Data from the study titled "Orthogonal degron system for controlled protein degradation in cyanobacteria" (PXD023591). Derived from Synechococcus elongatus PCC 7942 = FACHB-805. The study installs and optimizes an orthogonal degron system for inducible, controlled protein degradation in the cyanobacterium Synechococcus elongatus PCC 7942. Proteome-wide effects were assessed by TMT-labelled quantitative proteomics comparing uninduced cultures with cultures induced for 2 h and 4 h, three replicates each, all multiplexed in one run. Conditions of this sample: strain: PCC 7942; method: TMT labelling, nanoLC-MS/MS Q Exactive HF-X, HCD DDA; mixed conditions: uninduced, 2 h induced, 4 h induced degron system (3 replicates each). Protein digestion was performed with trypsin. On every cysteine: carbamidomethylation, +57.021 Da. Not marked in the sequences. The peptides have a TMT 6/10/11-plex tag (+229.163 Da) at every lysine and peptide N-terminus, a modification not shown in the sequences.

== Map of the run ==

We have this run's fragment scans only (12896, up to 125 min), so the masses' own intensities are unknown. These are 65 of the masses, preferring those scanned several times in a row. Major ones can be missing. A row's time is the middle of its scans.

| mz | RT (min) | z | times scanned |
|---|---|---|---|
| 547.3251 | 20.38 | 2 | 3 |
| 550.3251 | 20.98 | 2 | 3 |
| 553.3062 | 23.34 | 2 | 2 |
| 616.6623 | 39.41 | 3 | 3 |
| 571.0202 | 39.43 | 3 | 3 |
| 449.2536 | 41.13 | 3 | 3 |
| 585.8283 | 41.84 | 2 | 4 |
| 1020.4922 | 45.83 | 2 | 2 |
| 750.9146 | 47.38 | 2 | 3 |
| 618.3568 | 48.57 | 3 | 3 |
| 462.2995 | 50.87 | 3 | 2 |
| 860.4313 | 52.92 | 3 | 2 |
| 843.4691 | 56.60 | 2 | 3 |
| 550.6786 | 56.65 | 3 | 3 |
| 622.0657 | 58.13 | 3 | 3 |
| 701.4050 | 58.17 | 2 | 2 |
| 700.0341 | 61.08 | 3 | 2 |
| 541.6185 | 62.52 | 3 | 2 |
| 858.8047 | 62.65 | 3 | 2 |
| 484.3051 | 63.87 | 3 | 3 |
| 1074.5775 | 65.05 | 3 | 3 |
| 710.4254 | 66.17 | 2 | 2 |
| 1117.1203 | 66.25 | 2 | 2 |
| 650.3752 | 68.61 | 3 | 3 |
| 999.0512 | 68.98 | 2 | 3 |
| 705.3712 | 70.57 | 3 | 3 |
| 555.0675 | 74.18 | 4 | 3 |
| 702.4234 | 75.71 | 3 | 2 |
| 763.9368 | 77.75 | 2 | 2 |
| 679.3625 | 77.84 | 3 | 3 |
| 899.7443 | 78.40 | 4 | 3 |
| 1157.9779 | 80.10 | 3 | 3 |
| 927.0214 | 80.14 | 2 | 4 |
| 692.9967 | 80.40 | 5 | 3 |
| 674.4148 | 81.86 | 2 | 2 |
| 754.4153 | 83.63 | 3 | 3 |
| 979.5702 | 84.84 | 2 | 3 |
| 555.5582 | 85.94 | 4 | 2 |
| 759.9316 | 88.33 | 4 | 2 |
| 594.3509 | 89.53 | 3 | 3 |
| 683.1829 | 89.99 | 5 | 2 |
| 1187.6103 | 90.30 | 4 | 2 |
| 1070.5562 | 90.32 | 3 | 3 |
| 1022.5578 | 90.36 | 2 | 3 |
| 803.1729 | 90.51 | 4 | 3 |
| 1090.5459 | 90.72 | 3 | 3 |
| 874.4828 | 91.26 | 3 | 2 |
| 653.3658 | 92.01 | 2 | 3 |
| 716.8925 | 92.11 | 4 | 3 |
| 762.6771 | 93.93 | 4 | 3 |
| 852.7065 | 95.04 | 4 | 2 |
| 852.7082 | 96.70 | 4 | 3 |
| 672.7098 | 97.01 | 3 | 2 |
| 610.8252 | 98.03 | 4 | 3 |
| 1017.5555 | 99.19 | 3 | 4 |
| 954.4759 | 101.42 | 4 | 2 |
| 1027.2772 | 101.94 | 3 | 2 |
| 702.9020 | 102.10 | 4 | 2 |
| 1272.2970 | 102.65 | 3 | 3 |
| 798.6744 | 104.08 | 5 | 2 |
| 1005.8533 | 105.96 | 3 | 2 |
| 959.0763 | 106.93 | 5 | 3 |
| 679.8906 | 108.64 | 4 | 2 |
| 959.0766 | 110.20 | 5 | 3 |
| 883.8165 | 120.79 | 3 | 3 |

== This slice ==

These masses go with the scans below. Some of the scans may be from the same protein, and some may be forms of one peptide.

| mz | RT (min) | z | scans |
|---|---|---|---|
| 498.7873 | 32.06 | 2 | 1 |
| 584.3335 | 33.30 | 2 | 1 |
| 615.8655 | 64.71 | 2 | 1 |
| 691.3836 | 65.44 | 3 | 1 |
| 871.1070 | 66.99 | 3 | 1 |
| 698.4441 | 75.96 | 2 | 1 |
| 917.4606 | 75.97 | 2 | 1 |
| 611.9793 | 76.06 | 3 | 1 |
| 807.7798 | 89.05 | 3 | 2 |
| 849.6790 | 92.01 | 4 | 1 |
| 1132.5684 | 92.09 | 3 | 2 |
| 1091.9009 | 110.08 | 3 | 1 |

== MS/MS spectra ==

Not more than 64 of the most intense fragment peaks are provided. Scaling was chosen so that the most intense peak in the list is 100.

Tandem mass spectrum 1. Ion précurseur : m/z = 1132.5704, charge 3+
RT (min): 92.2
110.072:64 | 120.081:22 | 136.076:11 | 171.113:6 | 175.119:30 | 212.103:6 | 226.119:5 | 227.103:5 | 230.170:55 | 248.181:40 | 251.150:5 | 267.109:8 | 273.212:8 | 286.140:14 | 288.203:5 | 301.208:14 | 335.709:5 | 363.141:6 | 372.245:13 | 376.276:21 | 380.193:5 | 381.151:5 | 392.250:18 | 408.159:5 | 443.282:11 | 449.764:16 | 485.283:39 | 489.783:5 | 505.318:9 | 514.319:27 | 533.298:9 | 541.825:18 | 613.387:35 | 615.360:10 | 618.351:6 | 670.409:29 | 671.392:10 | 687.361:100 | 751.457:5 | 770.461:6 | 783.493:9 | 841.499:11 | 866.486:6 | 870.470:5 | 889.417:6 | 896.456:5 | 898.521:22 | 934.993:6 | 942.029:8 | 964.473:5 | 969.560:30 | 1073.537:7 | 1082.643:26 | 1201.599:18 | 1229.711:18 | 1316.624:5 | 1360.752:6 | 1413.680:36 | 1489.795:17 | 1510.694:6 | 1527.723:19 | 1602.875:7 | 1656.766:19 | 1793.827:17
Potential peptides:
- AAAAVGIDALFMEIHENPDQALSDGPNMIR	0.99
From: 2-dehydro-3-deoxyphosphooctonate aldolase (kdsA, Q31KV0)
Annotation:
687.361,y6
110.072,Imm-H
230.170,whole tag
1413.680,y13
613.387,b5
969.560,b9
175.119,y1
670.409,b6
514.319,b4
1082.643,b10
120.081,Imm-F
898.521,b8
1527.723,y14
1656.766,y15
1201.599,y11
1229.711,b11
1489.795,b13
1793.827,y16
286.140,int GID
301.208,b1
372.245,b2
443.282,b3
783.493,b7
267.109,int HE
273.212,a1
1073.537,y10
1602.875,b14
934.993,b16^2
212.103,int NP
171.113,int AV
363.141,int HEN-18
889.417,y8
1360.752,b12
1510.694,y14-17
380.193,int EIH
381.151,int HEN
1316.624,y12
288.203,y2
251.150,int IH
408.159,int FME
870.470,b15^2

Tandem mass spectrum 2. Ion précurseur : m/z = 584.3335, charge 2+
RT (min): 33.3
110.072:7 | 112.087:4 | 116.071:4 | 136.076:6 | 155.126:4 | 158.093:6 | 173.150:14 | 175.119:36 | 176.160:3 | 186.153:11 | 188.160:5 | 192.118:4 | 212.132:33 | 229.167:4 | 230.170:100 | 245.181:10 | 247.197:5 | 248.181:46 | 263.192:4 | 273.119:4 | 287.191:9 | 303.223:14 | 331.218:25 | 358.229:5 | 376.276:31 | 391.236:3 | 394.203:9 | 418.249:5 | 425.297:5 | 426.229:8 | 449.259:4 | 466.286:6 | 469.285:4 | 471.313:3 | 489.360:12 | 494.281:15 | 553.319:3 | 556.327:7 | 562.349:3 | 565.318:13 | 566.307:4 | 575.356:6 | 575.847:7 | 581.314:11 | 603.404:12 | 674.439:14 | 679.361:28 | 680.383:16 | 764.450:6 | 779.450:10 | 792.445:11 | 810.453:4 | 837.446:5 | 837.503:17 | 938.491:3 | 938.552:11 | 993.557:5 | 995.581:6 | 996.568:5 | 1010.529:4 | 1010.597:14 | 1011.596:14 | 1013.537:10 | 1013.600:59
Potential peptides:
- TSYVVVDR	0.99
From: Transposase (Synpcc7942_0395, Q31R92)
Annotation:
230.170,whole tag
175.119,y1
331.218,b1
680.383,b4
303.223,a1
581.314,b3
779.450,b5
158.093,y1-17
136.076,Imm-Y
418.249,b2
837.446,y7
273.119,y2-17
112.087,Imm-R-17
553.319,a3

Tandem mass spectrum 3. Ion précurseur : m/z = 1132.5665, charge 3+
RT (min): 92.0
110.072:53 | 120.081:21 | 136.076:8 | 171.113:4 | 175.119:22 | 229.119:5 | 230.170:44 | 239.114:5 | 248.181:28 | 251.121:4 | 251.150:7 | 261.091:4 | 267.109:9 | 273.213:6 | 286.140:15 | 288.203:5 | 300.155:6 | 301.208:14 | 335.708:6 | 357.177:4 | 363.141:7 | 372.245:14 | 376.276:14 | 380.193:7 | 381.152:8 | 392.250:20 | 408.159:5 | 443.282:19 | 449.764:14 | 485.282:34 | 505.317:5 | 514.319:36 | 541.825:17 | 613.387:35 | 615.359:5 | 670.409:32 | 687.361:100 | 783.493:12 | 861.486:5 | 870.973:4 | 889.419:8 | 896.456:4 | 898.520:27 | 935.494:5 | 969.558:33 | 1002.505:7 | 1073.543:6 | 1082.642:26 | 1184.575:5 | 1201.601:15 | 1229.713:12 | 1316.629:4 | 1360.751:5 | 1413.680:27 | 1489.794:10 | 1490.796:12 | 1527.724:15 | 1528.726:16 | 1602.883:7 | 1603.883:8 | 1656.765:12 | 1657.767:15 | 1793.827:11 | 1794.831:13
The same precursor as scan 1 and at about the same time. Shared peaks include scan 1's y8, y10, y11, y12, y13, y14, y15 and y16.
Potential peptides:
- AAAAVGIDALFMEIHENPDQALSDGPNMIR	0.99
From: 2-dehydro-3-deoxyphosphooctonate aldolase (kdsA, Q31KV0)
Annotation:
687.361,y6
110.072,Imm-H
230.170,whole tag
514.319,b4
613.387,b5
969.558,b9
670.409,b6
898.520,b8
1413.680,y13
1082.642,b10
175.119,y1
120.081,Imm-F
443.282,b3
1528.726,y14 M+1
286.140,int GID
1201.601,y11
1527.724,y14
1657.767,y15 M+1
372.245,b2
301.208,b1
1794.831,y16 M+1
783.493,b7
1656.765,y15
1490.796,b13 M+1
1229.713,b11
1793.827,y16
1489.794,b13
267.109,int HE
1603.883,b14 M+1
889.419,y8
381.152,int HEN
1002.505,y9
363.141,int HEN-18
1602.883,b14
251.150,int IH
380.193,int EIH
273.213,a1
1073.543,y10
300.155,int IDA
408.159,int FME
239.114,int HE-28
1360.751,b12
288.203,y2
229.119,int ID
1184.575,y11-17
357.177,int GIDA
171.113,int AV
1316.629,y12
261.091,int ME

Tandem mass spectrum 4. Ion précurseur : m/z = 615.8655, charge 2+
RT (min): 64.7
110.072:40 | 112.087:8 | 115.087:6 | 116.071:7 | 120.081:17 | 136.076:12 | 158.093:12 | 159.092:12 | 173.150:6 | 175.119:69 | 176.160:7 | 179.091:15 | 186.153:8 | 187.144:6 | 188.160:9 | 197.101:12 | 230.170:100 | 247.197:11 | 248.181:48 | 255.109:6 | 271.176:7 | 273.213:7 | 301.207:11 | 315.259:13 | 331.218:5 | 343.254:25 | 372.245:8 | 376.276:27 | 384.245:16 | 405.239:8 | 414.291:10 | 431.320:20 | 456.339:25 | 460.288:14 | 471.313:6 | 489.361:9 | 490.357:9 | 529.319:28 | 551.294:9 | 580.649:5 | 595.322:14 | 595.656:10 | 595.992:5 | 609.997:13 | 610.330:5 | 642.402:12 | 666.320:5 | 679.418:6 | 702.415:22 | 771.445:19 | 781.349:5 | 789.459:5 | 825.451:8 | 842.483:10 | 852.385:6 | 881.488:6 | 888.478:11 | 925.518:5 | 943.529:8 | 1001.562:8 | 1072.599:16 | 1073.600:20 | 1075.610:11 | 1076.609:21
Potential peptides:
- LADLEATLR	0.99
From: 2-dehydro-3-deoxyphosphooctonate aldolase (kdsA, Q31KV0)
Annotation:
230.170,whole tag
175.119,y1
529.319,b3
343.254,b1
702.415,y6
771.445,b5
460.288,y4
315.259,a1
158.093,y1-17
642.402,b4
888.478,y8
842.483,b6
414.291,b2
943.529,b7
112.087,Imm-R-17
271.176,y2-17
925.518,b7-18
Likely also present: LLHTDWADDFSAAR/3 at m/z 616.31, with b2 456.339, y5 551.294, y6 666.320, y7 781.349, y8 852.385

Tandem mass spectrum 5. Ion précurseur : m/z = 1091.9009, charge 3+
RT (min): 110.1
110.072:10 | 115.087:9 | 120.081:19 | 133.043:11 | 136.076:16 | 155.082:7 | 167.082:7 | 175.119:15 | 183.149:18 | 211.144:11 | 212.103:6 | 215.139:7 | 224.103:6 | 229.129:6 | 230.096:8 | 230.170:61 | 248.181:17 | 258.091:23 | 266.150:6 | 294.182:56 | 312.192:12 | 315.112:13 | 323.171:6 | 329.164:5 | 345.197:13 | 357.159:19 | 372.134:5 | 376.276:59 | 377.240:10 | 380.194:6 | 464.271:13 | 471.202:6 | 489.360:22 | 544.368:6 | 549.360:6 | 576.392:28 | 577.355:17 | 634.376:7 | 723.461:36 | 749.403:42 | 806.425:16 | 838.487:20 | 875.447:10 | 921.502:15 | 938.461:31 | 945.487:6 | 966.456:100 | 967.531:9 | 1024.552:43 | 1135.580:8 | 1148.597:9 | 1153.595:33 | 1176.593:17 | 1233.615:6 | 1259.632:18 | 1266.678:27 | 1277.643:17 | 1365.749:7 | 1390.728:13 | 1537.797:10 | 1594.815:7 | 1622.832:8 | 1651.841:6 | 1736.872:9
Potential peptides:
- FSIGDGCPLTLFGGPCVIEGEDFSLK	0.90
From: 2-dehydro-3-deoxyphosphooctonate aldolase (kdsA, Q31KV0)
Annotation:
966.456,b7
230.170,whole tag
376.276,y1
294.182,int PLT-18
1024.552,y7
749.403,b5
723.461,y4
1153.595,y8
938.461,a7
576.392,y3
1266.678,y9
258.091,int CP
489.360,y2
838.487,y5
120.081,Imm-F
357.159,int PCV
183.149,int PL-28
1259.632,b10-18
1277.643,b10
1176.593,b9
577.355,b3
806.425,b6
464.271,b2
1390.728,b11
315.112,int GCP
312.192,int PLT
133.043,Imm-C(cam)
211.144,int PL
377.240,b1
1537.797,b12
1736.872,y14
967.531,y6
1148.597,a9
1135.580,y8-18
230.096,int CP-28
1622.832,y12
215.139,int LT
1594.815,b13
1365.749,y10
634.376,b4
155.082,int GP
549.360,a3
1651.841,b14
212.103,int GGP
372.134,int GGPC

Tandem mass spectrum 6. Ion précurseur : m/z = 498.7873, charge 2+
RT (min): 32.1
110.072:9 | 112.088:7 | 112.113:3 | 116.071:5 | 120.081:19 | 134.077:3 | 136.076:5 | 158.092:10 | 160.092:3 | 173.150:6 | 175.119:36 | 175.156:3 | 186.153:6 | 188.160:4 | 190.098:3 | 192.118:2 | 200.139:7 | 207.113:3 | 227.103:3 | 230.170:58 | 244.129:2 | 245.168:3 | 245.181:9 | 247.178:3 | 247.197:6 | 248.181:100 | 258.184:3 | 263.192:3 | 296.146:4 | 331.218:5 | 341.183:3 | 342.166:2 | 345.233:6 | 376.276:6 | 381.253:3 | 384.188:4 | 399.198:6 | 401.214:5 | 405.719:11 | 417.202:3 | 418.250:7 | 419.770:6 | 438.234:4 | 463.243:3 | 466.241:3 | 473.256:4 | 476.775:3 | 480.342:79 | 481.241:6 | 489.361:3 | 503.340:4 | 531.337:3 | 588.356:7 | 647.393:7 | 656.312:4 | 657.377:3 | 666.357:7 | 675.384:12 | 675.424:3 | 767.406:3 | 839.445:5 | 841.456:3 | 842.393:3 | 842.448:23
Potential peptides:
- TSIGSFR	0.99
From: 2-dehydro-3-deoxyphosphooctonate aldolase (kdsA, Q31KV0)
Annotation:
230.170,whole tag
175.119,y1
120.081,Imm-F
675.384,b5
158.092,y1-17
588.356,b4
647.393,a5
418.250,b2
112.088,Imm-R-17
666.357,y6
331.218,b1
503.340,a3
657.377,b5-18
466.241,y4
531.337,b3

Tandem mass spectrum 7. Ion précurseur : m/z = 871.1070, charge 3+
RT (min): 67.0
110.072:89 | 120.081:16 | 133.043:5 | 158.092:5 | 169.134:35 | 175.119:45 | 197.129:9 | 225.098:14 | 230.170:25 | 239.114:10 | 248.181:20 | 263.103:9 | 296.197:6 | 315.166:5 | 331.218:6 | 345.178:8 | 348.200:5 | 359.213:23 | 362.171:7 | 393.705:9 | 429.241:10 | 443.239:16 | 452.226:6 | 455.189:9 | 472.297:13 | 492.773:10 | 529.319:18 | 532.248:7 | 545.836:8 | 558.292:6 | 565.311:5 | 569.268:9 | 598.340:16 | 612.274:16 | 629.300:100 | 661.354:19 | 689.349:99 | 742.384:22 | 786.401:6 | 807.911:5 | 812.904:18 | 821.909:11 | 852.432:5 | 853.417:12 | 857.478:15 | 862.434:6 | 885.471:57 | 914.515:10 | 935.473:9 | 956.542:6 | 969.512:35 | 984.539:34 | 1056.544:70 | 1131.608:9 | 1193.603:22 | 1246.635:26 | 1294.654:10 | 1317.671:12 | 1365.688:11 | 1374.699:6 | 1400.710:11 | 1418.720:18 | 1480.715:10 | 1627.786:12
Potential peptides:
- ELGCPVVFDATHSVQIPGGAGDR	0.99
From: 2-dehydro-3-deoxyphosphooctonate aldolase (kdsA, Q31KV0)
Annotation:
629.300,y7
689.349,b4
110.072,Imm-H
1056.544,y11
885.471,b6
175.119,y1
169.134,int PV-28
969.512,y10
984.539,b7
1246.635,b9
230.170,whole tag
359.213,b1
742.384,y8
1193.603,y12
661.354,a4
812.904,b13-18^2
1418.720,b11
529.319,b3
120.081,Imm-F
612.274,y7-17
857.478,a6
225.098,int HS
472.297,b2
853.417,y9-17
1627.786,y16
1317.671,b10
821.909,b13^2
1400.710,b11-18
1365.688,y14
1294.654,y13
239.114,int TH
1480.715,y15
455.189,int PGGAGD
197.129,int PV
1131.608,b8
935.473,b15^2
263.103,int FD
362.171,int VFD
532.248,y6
331.218,a1
862.434,b14-18^2
786.401,b5
296.197,int PVV
452.226,int HSVQ
956.542,a7
558.292,int PVVFD
852.432,y9-18
158.092,y1-17
315.166,int SVQ
133.043,Imm-C(cam)

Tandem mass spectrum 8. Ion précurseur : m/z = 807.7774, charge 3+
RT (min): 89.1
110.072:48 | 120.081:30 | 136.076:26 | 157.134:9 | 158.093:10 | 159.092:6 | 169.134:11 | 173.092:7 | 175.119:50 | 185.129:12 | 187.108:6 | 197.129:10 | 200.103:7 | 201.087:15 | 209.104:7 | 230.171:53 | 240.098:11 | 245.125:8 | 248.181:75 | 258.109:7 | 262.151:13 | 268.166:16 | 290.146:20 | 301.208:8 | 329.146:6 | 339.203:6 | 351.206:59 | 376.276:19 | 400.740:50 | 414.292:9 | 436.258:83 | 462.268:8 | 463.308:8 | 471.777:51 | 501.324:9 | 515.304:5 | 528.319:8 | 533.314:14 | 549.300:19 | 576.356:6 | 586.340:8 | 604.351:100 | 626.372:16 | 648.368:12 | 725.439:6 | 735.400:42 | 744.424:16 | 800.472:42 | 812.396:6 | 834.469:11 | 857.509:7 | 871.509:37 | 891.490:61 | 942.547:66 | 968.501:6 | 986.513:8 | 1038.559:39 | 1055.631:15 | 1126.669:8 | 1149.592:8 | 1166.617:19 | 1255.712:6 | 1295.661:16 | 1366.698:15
Potential peptides:
- TTTAPVAALAEQFGVSVSTVSR	0.99
From: Transposase (Synpcc7942_0395, Q31R92)
Annotation:
604.351,b4
942.547,b8
891.490,y9
230.171,whole tag
175.119,y1
735.400,y7
800.472,b6
1038.559,y10
871.509,b7
120.081,Imm-F
549.300,y5
1166.617,y11
268.166,int APV
1295.661,y12
1055.631,b9
1366.698,y13
201.087,int AE
533.314,b3
262.151,y2
648.368,y6
185.129,int AL
834.469,y8
169.134,int PV-28
240.098,int EQ-18
197.129,int PV
158.093,y1-17
157.134,int AL-28
245.125,y2-17
1126.669,b10
1149.592,y11-17
462.268,y4
586.340,b4-18
258.109,int EQ
173.092,int TA
339.203,int APVA
1255.712,b11
187.108,int VS
576.356,a4
329.146,int AEQ
515.304,b3-18

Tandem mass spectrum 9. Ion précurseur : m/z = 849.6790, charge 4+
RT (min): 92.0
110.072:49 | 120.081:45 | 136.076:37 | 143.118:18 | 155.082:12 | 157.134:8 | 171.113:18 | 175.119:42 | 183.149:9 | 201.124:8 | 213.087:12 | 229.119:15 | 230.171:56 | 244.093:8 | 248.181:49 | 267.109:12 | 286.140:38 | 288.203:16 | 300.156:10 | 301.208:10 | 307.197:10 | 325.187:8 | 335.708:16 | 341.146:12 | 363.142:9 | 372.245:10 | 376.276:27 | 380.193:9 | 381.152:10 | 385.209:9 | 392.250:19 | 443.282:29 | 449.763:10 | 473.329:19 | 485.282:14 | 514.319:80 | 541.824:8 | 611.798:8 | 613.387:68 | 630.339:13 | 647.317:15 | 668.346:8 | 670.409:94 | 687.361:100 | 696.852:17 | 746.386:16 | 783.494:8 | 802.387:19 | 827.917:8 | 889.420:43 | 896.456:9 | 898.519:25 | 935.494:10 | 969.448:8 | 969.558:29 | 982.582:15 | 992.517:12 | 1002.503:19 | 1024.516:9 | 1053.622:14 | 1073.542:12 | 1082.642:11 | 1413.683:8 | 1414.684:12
The same neutral mass as scan 1, at another charge and at about the same time. Recurring here: scan 1's b9, b10, y1, y2, y6, y8, y10 and y13.
Potential peptides:
- AAAAVGIDALFMEIHENPDQALSDGPNMIR	0.99
From: 2-dehydro-3-deoxyphosphooctonate aldolase (kdsA, Q31KV0)
Annotation:
687.361,y6
670.409,b6
514.319,b4
613.387,b5
230.171,whole tag
110.072,Imm-H
120.081,Imm-F
889.420,y8
175.119,y1
286.140,int GID
969.558,b9
443.282,b3
898.519,b8
802.387,y7
1002.503,y9
143.118,int AV-28
171.113,int AV
288.203,y2
229.119,int ID
630.339,y5
267.109,int HE
341.146,int ENP
1073.542,y10
155.082,int GP
213.087,int PD
1414.684,y13 M+1
1082.642,b10
372.245,b2
301.208,b1
381.152,int HEN
300.156,int IDA
385.209,int VGID
380.193,int EIH
363.142,int HEN-18
783.494,b7
244.093,int EN
201.124,int LS
1413.683,y13

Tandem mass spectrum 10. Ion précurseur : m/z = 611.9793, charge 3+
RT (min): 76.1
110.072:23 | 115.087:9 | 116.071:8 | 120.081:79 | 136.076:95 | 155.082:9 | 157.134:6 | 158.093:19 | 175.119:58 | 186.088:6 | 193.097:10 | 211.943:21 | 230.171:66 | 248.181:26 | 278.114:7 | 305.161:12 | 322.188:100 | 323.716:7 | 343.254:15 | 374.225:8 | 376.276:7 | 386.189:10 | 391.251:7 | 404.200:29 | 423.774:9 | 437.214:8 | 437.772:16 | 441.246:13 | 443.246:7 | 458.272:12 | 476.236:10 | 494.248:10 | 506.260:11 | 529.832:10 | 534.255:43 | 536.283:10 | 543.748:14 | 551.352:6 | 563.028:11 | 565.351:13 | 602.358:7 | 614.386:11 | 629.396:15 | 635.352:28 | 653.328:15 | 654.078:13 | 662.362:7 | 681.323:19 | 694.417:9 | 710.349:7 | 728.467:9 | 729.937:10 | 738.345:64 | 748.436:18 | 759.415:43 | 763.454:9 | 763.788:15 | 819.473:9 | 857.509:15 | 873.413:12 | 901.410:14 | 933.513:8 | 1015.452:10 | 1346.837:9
Potential peptides:
- GSCFGYNALVVDFR	0.99
From: 2-dehydro-3-deoxyphosphooctonate aldolase (kdsA, Q31KV0)
Annotation:
322.188,y2
136.076,Imm-Y
120.081,Imm-F
230.171,whole tag
738.345,b5
175.119,y1
534.255,b3
635.352,y5
681.323,b4
158.093,y1-17
748.436,y6
653.328,a4
901.410,b6
305.161,y2-17
873.413,a6
506.260,a3
536.283,y4
1015.452,b7
819.473,y7
437.214,y3
933.513,y8
374.225,b2
710.349,a5
278.114,int YN
186.088,int NA

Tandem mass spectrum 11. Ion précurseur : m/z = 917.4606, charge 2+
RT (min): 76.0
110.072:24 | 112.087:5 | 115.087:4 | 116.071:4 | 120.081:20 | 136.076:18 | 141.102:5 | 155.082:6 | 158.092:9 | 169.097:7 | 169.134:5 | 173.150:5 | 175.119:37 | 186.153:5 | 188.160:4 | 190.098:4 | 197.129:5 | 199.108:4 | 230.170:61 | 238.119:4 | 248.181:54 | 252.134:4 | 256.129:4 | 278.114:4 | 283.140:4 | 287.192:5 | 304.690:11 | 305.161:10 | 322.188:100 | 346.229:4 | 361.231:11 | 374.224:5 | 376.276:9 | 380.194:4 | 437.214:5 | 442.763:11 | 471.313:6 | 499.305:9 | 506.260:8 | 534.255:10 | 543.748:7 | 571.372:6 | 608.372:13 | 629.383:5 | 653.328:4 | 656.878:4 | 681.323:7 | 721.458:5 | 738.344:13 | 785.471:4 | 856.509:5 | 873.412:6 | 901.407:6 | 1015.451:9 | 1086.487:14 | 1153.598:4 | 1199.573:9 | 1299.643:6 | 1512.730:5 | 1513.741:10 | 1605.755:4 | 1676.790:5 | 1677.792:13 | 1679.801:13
The same neutral mass as scan 10, at another charge and at about the same time. Recurring here: scan 10's b3, b4, b5, b6, b7, y1, y2 and y3.
Potential peptides:
- GSCFGYNALVVDFR	0.99
From: 2-dehydro-3-deoxyphosphooctonate aldolase (kdsA, Q31KV0)
Annotation:
322.188,y2
230.170,whole tag
175.119,y1
120.081,Imm-F
136.076,Imm-Y
1086.487,b8
738.344,b5
305.161,y2-17
1513.741,b12 M+1
534.255,b3
158.092,y1-17
1015.451,b7
1199.573,b9
506.260,a3
681.323,b4
873.412,a6
901.407,b6
112.087,Imm-R-17
1512.730,b12
374.224,b2
287.192,b1
437.214,y3
653.328,a4
1153.598,y10
346.229,a2
278.114,int YN

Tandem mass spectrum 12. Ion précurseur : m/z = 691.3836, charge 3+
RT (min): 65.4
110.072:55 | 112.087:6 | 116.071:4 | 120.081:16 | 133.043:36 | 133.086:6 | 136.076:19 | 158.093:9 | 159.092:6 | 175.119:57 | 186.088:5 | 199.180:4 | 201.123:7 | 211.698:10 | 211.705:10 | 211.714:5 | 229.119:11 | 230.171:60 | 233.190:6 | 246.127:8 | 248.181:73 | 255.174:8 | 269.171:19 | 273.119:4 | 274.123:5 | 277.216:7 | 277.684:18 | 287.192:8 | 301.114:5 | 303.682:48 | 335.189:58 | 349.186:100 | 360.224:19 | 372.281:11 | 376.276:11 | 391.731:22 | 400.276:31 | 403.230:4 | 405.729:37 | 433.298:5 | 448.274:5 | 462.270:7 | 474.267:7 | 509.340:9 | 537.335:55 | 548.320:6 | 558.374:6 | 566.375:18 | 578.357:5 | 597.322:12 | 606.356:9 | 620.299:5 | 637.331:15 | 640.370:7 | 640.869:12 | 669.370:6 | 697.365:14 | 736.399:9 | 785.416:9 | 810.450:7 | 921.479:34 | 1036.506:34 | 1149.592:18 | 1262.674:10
Potential peptides:
- GIHCLLIDGQVYALDR	0.90
From: Transposase (Synpcc7942_0395, Q31R92)
Annotation:
349.186,b4^2
230.171,whole tag
175.119,y1
537.335,b3
110.072,Imm-H
405.729,b5^2
133.043,Imm-C(cam)
921.479,y8
1036.506,y9
400.276,b2
136.076,Imm-Y
269.171,b3^2
1149.592,y10
637.331,y5
697.365,b4
229.119,int ID
372.281,a2
1262.674,y11
509.340,a3
736.399,y6
158.093,y1-17
287.192,b1
246.127,int CL-28
462.270,b6^2
201.123,int ID-28
810.450,b5
474.267,y4
112.087,Imm-R-17
669.370,a4
301.114,int DGQ
186.088,int GQ
274.123,int CL
620.299,y5-17
273.119,y2-17
403.230,y3

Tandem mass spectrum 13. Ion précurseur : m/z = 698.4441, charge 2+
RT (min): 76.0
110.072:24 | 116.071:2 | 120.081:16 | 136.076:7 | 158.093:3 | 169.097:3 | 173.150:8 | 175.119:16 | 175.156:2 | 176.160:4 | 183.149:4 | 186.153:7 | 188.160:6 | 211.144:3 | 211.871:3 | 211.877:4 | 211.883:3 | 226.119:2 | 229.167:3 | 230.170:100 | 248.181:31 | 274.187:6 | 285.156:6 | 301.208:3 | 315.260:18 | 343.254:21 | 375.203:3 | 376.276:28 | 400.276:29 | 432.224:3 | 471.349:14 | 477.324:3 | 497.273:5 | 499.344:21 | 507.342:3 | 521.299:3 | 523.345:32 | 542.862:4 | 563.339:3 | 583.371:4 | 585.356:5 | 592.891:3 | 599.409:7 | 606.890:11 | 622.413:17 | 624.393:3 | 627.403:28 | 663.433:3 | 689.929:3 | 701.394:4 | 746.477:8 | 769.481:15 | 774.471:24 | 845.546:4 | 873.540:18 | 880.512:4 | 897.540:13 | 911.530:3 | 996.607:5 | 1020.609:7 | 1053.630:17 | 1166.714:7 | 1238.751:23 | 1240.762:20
Potential peptides:
- LGVQFVFK	0.99
From: 2-dehydro-3-deoxyphosphooctonate aldolase (kdsA, Q31KV0)
Annotation:
230.170,whole tag
523.345,y2
400.276,b2
627.403,b4
376.276,y1
774.471,b5
343.254,b1
499.344,b3
315.260,a1
873.540,b6
622.413,y3
1053.630,y7
120.081,Imm-F
769.481,y4
471.349,a3
897.540,y5
746.477,a5
1020.609,b7
599.409,a4
285.156,int GVQ
996.607,y6
845.546,a6
880.512,y5-17
375.203,int VQF
432.224,int GVQF
689.929,p-17^2

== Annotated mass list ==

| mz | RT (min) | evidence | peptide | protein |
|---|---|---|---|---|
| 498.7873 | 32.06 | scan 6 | TSIGSFR | kdsA |
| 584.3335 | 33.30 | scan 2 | TSYVVVDR | Transposase (Q31R92) |
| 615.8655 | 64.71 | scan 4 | LADLEATLR | kdsA |
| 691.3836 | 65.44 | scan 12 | GIHCLLIDGQVYALDR | Transposase (Q31R92) |
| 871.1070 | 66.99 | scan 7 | ELGCPVVFDATHSVQIPGGAGDR | kdsA |
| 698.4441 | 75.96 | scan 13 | LGVQFVFK | kdsA |
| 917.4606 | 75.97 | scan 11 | GSCFGYNALVVDFR | kdsA |
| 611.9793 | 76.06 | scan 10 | GSCFGYNALVVDFR | kdsA |
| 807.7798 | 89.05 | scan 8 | TTTAPVAALAEQFGVSVSTVSR | Transposase (Q31R92) |
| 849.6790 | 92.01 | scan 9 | AAAAVGIDALFMEIHENPDQALSDGPNMIR | kdsA |
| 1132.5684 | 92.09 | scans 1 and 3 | AAAAVGIDALFMEIHENPDQALSDGPNMIR | kdsA |
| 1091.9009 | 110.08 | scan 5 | FSIGDGCPLTLFGGPCVIEGEDFSLK | kdsA |

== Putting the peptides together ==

- Scans 1, 3, 4, 5, 6, 7, 9, 10, 11 and 13: 7 peptides of 2-dehydro-3-deoxyphosphooctonate aldolase (kdsA, Q31KV0). These scans cover residues 15-40, 52-59, 68-74, 173-186, 193-215 and 229-267 of its 284 residues.
- Scans 2, 8 and 12: 3 peptides of Transposase (Synpcc7942_0395, Q31R92). These scans cover residues 20-41, 285-292 and 359-374 of its 374 residues.